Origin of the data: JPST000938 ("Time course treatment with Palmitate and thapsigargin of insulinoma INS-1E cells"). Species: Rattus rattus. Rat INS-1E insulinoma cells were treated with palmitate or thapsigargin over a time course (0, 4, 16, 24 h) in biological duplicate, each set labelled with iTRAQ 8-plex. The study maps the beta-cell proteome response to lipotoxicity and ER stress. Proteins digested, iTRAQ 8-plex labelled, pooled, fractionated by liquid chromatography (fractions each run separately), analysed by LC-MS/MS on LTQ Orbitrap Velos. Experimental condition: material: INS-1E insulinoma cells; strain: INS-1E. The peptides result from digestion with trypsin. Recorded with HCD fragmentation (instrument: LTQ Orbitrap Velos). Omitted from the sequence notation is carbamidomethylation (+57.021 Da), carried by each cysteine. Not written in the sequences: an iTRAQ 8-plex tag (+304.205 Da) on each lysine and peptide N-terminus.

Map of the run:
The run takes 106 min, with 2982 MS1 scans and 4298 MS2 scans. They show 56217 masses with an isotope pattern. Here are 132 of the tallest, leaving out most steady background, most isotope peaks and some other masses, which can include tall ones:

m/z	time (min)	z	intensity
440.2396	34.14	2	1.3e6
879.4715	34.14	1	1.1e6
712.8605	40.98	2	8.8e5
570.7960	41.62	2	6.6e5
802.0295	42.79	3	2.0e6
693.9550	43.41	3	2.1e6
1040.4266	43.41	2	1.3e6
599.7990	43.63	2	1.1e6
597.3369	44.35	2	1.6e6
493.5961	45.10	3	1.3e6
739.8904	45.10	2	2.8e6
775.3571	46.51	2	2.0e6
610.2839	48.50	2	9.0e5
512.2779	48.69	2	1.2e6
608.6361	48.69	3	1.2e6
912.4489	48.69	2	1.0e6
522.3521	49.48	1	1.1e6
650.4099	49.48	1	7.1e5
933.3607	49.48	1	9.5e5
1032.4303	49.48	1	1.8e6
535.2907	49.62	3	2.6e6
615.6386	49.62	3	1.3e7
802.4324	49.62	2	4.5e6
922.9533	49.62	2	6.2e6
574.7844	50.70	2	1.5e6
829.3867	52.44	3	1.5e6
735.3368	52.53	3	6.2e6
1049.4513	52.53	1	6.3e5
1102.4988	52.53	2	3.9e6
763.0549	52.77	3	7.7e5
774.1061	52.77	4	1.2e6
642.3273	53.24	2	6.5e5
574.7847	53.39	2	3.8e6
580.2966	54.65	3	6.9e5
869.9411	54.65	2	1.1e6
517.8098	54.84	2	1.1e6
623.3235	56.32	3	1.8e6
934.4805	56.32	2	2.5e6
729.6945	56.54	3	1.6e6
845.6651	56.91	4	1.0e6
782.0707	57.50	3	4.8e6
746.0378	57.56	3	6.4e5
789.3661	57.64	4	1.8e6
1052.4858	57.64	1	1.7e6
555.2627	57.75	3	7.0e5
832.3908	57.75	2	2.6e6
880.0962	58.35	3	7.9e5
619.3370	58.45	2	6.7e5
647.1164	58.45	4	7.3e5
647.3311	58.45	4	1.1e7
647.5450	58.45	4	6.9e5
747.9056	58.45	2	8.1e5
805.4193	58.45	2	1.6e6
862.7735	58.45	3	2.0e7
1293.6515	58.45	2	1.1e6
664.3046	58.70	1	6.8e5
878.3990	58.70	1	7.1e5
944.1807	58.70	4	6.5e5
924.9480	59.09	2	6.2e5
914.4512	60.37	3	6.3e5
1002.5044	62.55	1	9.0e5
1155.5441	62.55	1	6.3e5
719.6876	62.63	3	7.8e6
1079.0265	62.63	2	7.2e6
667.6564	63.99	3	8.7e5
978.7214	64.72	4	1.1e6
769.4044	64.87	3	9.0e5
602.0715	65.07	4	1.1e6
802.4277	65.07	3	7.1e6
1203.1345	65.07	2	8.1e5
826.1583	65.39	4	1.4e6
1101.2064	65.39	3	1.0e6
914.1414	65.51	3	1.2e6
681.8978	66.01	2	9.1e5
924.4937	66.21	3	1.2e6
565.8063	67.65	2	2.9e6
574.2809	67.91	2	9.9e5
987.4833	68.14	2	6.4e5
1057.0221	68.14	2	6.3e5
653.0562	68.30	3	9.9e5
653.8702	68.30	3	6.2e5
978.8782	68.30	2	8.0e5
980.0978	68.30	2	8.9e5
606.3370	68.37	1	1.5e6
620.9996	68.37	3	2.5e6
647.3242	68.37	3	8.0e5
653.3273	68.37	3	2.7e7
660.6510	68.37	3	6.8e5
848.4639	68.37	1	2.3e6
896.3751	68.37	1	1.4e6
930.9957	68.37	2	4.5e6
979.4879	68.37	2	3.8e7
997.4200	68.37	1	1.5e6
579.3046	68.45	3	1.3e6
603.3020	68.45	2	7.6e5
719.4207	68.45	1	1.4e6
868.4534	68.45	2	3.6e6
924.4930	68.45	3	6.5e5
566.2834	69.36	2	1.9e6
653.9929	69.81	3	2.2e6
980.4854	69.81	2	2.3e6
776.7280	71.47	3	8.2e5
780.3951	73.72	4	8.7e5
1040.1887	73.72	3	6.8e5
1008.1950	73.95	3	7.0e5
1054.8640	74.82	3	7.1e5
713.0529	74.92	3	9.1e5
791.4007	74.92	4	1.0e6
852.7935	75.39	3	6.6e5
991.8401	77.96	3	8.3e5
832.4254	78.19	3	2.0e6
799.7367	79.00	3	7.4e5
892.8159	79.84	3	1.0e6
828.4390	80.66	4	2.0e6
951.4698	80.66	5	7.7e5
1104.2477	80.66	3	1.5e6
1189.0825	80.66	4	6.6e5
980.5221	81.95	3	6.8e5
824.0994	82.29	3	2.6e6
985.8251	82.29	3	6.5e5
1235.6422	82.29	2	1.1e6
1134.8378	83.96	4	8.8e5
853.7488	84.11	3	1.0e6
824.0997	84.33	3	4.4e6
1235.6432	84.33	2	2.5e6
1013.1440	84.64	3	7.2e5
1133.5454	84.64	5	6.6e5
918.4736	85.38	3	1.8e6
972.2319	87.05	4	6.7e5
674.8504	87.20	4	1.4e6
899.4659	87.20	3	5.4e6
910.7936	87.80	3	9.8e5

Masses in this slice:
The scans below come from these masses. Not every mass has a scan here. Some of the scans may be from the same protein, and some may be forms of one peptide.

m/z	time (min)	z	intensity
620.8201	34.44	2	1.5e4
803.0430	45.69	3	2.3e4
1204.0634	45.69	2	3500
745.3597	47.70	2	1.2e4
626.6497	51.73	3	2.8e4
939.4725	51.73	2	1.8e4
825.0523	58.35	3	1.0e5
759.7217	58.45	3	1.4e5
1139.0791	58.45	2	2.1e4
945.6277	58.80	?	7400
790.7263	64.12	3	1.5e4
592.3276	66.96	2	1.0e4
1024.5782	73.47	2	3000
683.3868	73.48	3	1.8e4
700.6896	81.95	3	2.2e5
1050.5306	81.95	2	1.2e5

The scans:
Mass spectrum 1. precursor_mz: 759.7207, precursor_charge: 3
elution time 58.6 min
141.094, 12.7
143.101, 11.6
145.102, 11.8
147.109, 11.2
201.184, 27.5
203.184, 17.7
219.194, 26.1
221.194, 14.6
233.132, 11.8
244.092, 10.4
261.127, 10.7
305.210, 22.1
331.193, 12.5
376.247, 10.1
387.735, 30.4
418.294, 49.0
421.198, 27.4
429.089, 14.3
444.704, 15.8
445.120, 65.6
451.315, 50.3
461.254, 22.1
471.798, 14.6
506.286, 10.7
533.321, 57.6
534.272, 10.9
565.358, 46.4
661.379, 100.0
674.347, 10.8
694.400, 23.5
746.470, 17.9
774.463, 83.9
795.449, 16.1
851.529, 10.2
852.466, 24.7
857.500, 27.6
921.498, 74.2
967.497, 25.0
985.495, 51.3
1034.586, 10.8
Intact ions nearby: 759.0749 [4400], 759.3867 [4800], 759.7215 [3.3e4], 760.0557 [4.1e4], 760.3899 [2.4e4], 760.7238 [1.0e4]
Match: IDQLM[+15.9949]IEM[+15.9949]DGTENK
Probability: 99%
Protein: Alpha-enolase (Eno1, P04764, Rattus norvegicus)
Identified fragments:
233.132  LM[+15.9949]-28 internal
244.092  DQ internal
261.127  LM[+15.9949] internal
305.210  tag ion
418.294  b1
451.315  y1
533.321  b2
565.358  y2
661.379  b3
694.400  y3
746.470  a4
774.463  b4
795.449  y4
852.466  y5
857.500  b5-64
921.498  b5
967.497  y6
1034.586  b6

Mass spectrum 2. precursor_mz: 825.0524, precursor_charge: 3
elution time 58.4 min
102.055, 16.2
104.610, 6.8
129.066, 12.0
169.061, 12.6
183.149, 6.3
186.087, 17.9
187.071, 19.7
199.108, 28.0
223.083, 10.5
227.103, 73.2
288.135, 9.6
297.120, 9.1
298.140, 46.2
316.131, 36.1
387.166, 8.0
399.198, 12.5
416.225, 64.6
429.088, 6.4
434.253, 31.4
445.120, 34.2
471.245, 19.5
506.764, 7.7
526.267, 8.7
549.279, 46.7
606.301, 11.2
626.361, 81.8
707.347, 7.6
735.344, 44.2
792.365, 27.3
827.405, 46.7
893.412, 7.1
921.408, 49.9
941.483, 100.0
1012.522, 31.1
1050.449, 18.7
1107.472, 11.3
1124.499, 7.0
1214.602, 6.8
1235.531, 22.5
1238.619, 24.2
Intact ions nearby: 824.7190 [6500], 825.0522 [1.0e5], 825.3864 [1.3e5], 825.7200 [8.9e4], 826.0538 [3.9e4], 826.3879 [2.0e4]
Match: EDGEGEEGQPEAPW[+31.9898]PLPSGR
Probability: 90%
Protein: Scribble planar cell polarity protein (Scrib, A0ABK0LKA1, Rattus norvegicus)
Identified fragments:
102.055  immonium E
169.061  GE-18 internal
186.087  GQ internal
187.071  GE internal
199.108  PE-28 internal
227.103  PE internal
288.135  PW[+31.9898]-28 internal
298.140  PEA internal
316.131  PW[+31.9898] internal
387.166  APW[+31.9898] internal
399.198  y4-17
416.225  y4
434.253  b1
471.245  y8(2+)
506.764  y9(2+)
526.267  PW[+31.9898]PL internal
549.279  b2
606.301  b3
626.361  y6
707.347  a4
735.344  b4
792.365  b5
827.405  y7-17
893.412  a6
921.408  b6
941.483  y8
1012.522  y9
1050.449  b7
1107.472  b8
1235.531  b9
1238.619  y11

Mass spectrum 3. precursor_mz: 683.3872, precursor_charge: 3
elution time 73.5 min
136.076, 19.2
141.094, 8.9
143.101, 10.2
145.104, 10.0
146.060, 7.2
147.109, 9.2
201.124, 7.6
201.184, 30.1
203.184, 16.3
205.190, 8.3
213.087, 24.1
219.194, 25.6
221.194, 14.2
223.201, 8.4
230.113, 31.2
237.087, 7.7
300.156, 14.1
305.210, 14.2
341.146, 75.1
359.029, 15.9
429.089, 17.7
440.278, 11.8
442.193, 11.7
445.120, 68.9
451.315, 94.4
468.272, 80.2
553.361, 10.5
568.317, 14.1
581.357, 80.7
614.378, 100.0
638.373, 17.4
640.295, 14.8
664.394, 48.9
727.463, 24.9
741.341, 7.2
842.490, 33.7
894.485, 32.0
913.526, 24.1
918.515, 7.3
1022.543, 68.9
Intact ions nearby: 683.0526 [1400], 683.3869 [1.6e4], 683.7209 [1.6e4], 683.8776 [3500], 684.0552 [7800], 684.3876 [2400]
Match: YITPDQLADLYK
Probability: 99%
Protein: Alpha-enolase (Eno1, P04764, Rattus norvegicus)
Identified fragments:
136.076  immonium Y
213.087  PD internal
300.156  LAD internal
305.210  tag ion
341.146  PDQ internal
440.278  a1
442.193  TPDQ internal
451.315  y1
468.272  b1
553.361  a2
581.357  b2
614.378  y2
640.295  PDQLAD internal
664.394  b3-18
727.463  y3
842.490  y4
894.485  b5
913.526  y5
1022.543  b6

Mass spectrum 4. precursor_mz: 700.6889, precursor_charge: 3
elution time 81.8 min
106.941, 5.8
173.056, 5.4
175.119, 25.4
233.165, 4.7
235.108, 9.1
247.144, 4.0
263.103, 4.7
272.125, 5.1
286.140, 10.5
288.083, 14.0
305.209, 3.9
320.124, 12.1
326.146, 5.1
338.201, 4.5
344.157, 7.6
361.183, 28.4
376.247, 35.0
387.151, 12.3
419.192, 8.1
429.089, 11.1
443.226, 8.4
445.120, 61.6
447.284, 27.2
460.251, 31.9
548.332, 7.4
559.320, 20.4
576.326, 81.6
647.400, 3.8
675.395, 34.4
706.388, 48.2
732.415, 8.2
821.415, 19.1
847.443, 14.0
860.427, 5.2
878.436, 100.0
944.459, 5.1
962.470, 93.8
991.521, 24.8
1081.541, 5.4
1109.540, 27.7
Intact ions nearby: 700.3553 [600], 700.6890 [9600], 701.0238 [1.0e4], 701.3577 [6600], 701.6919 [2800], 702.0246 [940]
Match: AAEVGDDFLGDFVVGER
Probability: 99%
Protein: CAP-GLY domain containing linker protein 2 (Clip2, G3V949, Rattus norvegicus)
Identified fragments:
173.056  GD internal
175.119  y1
235.108  DF-28 internal
247.144  FV internal
263.103  DF internal
272.125  VGD internal
286.140  EVG internal
288.083  GDD internal
305.209  tag ion
320.124  GDF internal
344.157  y3-17
361.183  y3
376.247  b1
387.151  VGDD internal
419.192  GDFV internal
443.226  y4-17
447.284  b2
460.251  y4
548.332  a3
559.320  y5
576.326  b3
647.400  a4
675.395  b4
706.388  y6
732.415  b5
821.415  y7
847.443  b6
860.427  y8-18
878.436  y8
944.459  b7-18
962.470  b7
991.521  y9
1081.541  a8
1109.540  b8

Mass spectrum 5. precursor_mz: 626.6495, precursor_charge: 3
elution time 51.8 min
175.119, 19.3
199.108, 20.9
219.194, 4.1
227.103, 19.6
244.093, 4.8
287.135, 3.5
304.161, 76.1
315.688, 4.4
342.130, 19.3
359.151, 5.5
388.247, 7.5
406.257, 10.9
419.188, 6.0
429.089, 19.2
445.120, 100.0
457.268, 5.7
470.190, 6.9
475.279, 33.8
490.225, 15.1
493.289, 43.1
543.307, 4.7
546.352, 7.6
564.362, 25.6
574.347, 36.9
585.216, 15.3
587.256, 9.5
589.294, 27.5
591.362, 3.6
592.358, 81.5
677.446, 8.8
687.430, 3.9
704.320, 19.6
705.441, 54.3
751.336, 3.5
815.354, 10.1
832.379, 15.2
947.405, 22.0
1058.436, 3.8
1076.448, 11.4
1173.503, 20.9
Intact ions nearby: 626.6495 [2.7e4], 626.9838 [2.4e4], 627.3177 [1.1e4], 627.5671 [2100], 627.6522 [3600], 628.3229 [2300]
Match: TSVLPEDQDVADER
Probability: 99%
Protein: Phospholipid-transporting ATPase ABCA3 (Abca3, A0A0G2K1Q8, Rattus norvegicus)
Identified fragments:
175.119  y1
199.108  PE-28 internal
227.103  PE internal
244.093  DQ internal
287.135  y2-17
304.161  y2
342.130  PED internal
406.257  b1
419.188  y3
470.190  PEDQ internal
475.279  b2-18
490.225  y4
493.289  b2
564.362  a3
574.347  b3-18
585.216  PEDQD internal
587.256  y10(2+)
589.294  y5
592.358  b3
677.446  a4
687.430  b4-18
704.320  y6
705.441  b4
815.354  y7-17
832.379  y7
947.405  y8
1058.436  y9-18
1076.448  y9
1173.503  y10

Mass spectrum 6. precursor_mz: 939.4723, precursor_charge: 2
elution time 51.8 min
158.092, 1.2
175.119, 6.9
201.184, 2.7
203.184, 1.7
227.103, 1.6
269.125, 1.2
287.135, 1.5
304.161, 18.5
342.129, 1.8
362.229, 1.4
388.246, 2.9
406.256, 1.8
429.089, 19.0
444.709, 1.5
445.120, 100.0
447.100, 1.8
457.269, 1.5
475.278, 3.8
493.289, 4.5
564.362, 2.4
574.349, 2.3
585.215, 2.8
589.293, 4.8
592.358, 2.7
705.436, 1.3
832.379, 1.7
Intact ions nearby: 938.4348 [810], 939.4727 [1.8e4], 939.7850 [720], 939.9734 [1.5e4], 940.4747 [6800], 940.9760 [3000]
Same neutral mass as scan 5, in a different charge state and at about the same time. The peaks in common include scan 5's b1, b2, b3, b4, y1, y2, y5 and y7.
Match: TSVLPEDQDVADER
Probability: 99%
Protein: Phospholipid-transporting ATPase ABCA3 (Abca3, A0A0G2K1Q8, Rattus norvegicus)
Identified fragments:
158.092  y1-17
175.119  y1
287.135  y2-17
304.161  y2
342.129  PED internal
406.256  b1
475.278  b2-18
493.289  b2
564.362  a3
574.349  b3-18
585.215  PEDQD internal
589.293  y5
592.358  b3
705.436  b4
832.379  y7

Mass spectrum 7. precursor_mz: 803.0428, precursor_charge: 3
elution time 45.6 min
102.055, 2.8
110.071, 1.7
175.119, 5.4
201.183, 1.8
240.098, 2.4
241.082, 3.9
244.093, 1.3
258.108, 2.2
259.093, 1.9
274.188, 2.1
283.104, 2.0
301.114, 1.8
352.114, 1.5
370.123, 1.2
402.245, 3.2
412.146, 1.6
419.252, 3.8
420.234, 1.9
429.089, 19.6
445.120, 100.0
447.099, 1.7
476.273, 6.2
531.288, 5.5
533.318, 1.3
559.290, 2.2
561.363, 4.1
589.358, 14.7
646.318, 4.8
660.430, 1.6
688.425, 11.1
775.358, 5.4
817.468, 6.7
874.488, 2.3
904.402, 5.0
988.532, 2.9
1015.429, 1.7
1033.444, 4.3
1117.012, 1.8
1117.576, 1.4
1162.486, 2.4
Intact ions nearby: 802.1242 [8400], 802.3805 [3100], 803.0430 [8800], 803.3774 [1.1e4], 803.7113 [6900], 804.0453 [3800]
Match: NGLVEGNEQEEEEDEQVR
Probability: 99%
Protein: N-alpha-acetyltransferase 30 (Naa30, D3ZWS6, Rattus norvegicus)
Identified fragments:
102.055  immonium E
175.119  y1
274.188  y2
283.104  EGN-18 internal
301.114  EGN internal
402.245  y3
419.252  b1
476.273  b2
531.288  y4
561.363  a3
589.358  b3
646.318  y5
660.430  a4
688.425  b4
775.358  y6
817.468  b5
874.488  b6
904.402  y7
988.532  b7
1015.429  y8-18
1033.444  y8
1117.576  b8
1162.486  y9

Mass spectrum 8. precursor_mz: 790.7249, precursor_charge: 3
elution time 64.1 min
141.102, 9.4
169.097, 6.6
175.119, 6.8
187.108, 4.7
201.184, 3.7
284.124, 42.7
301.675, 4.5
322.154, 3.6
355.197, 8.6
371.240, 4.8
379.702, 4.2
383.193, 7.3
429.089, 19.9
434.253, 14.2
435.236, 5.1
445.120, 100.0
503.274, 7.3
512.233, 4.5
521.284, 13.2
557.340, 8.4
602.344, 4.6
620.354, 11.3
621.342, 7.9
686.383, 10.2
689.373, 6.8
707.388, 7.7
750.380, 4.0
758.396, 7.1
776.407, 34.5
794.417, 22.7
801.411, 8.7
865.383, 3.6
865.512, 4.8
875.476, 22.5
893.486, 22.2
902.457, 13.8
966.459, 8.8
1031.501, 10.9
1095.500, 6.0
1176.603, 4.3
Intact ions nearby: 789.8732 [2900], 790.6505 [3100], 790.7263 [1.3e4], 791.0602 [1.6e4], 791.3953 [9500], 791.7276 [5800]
Match: ESVSSVPADVETDESVLM[+15.9949]R
Probability: 99%
Protein: Histone RNA hairpin-binding protein (Slbp, A0A9K3Y6R4, Rattus norvegicus)
Identified fragments:
141.102  PA-28 internal
169.097  PA internal
175.119  y1
187.108  SV internal
284.124  PAD internal
322.154  y2
355.197  SVPA internal
371.240  y3-64
383.193  VPAD internal
434.253  b1
435.236  y3
503.274  b2-18
512.233  PADVE internal
521.284  b2
557.340  y5-64
602.344  b3-18
620.354  b3
621.342  y5
686.383  y6-64
689.373  b4-18
707.388  b4
750.380  y6
776.407  b5-18
794.417  b5
801.411  y7-64
875.476  b6-18
893.486  b6
902.457  y8-64
966.459  y8
1031.501  y9-64
1095.500  y9
1176.603  b9

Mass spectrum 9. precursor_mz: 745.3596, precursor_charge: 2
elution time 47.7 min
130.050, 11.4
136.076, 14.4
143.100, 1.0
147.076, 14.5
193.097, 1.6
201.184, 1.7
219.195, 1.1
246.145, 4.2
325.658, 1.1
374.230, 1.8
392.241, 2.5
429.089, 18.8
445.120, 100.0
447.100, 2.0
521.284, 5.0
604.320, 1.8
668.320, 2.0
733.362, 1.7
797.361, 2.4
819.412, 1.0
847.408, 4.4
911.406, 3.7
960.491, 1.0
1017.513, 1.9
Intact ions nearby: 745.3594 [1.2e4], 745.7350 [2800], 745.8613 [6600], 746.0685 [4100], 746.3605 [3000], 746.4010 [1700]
Match: SEM[+15.9949]ENLGYVQ
Probability: 99%
Protein: Zinc finger matrin-type protein 3 (Zmat3, O08781, Rattus norvegicus)
Identified fragments:
130.050  y1-17
136.076  immonium Y
147.076  y1
246.145  y2
392.241  b1
521.284  b2
604.320  b3-64
668.320  b3
733.362  b4-64
797.361  b4
847.408  b5-64
911.406  b5
960.491  b6-64
1017.513  b7-64

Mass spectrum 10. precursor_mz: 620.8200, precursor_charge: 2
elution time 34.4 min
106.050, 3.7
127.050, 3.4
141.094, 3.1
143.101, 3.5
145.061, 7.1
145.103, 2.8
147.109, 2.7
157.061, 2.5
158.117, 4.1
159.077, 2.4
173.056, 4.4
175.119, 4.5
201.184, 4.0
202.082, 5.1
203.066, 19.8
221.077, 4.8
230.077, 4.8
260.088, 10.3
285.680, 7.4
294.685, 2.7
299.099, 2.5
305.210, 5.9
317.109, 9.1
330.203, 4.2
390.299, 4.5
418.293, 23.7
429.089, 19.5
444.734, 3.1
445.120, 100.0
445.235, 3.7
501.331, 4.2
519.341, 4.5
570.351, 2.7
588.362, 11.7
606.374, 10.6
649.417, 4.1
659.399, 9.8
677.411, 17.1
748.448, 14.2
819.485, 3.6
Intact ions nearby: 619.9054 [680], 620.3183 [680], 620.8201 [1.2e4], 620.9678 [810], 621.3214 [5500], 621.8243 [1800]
Match: ITSAAASGGDS
Probability: 99%
Protein: GRAM domain containing 4 (Gramd4, A0ABK0L2H7, Rattus norvegicus)
Identified fragments:
106.050  y1
127.050  SG-18 internal
145.061  SG internal
159.077  SA internal
173.056  GD internal
202.082  SGG internal
203.066  y2-18
221.077  y2
230.077  GGD internal
260.088  y3-18
305.210  tag ion
317.109  y4-18
390.299  a1
418.293  b1
501.331  b2-18
519.341  b2
588.362  b3-18
606.374  b3
649.417  a4
659.399  b4-18
677.411  b4
748.448  b5
819.485  b6

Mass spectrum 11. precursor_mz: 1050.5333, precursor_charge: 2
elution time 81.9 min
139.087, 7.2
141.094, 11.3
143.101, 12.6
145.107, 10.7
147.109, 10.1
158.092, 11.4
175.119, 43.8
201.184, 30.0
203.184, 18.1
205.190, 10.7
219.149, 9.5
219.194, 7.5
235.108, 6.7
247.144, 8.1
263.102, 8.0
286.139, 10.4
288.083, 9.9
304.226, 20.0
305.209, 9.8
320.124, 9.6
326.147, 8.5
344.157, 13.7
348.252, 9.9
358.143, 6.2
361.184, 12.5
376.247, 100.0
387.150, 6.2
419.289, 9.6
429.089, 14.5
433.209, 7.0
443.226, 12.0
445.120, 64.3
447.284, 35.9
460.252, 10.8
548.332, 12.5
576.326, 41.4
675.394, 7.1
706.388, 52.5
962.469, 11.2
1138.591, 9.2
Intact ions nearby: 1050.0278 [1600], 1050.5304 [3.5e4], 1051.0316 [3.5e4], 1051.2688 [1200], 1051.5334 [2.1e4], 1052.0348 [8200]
The same neutral mass as scan 4, at another charge and at about the same time. Shared peaks include scan 4's b2, b3, b4, b7, y1, y3, y4 and y6.
Match: AAEVGDDFLGDFVVGER
Probability: 99%
Protein: CAP-GLY domain containing linker protein 2 (Clip2, G3V949, Rattus norvegicus)
Identified fragments:
158.092  y1-17
175.119  y1
219.149  FV-28 internal
235.108  DF-28 internal
247.144  FV internal
263.102  DF internal
286.139  EVG internal
288.083  GDD internal
305.209  tag ion
320.124  GDF internal
344.157  y3-17
348.252  a1
361.184  y3
376.247  b1
387.150  VGDD internal
419.289  a2
433.209  DFLG internal
443.226  y4-17
447.284  b2
460.252  y4
548.332  a3
576.326  b3
675.394  b4
706.388  y6
962.469  b7
1138.591  y10

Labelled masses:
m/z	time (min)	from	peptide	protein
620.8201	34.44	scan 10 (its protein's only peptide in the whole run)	ITSAAASGGDS	Gramd4 (rests on one peptide)
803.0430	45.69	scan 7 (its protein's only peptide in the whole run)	NGLVEGNEQEEEEDEQVR	Naa30 (rests on one peptide)
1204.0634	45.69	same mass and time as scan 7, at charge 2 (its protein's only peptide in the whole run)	NGLVEGNEQEEEEDEQVR	Naa30 (rests on one peptide)
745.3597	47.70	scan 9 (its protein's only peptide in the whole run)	SEM[+15.9949]ENLGYVQ	Zmat3 (rests on one peptide)
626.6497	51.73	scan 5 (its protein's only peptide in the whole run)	TSVLPEDQDVADER	Abca3 (rests on one peptide)
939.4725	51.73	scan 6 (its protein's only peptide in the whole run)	TSVLPEDQDVADER	Abca3 (rests on one peptide)
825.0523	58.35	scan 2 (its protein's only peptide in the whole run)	EDGEGEEGQPEAPW[+31.9898]PLPSGR	Scrib (rests on one peptide)
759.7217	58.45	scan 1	IDQLM[+15.9949]IEM[+15.9949]DGTENK	Eno1
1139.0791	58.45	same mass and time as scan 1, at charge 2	IDQLM[+15.9949]IEM[+15.9949]DGTENK	Eno1
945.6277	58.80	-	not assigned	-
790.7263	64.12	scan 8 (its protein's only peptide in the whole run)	ESVSSVPADVETDESVLM[+15.9949]R	Slbp (rests on one peptide)
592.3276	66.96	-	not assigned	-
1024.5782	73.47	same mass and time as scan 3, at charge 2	YITPDQLADLYK	Eno1
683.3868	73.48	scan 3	YITPDQLADLYK	Eno1
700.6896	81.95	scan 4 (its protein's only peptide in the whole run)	AAEVGDDFLGDFVVGER	Clip2 (rests on one peptide)
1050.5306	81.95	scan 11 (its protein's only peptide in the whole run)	AAEVGDDFLGDFVVGER	Clip2 (rests on one peptide)

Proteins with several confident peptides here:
- Scans 1 and 3: 2 peptides of Alpha-enolase (Eno1, P04764, Rattus norvegicus). These scans cover residues 90-103 and 270-281 of its 434 residues.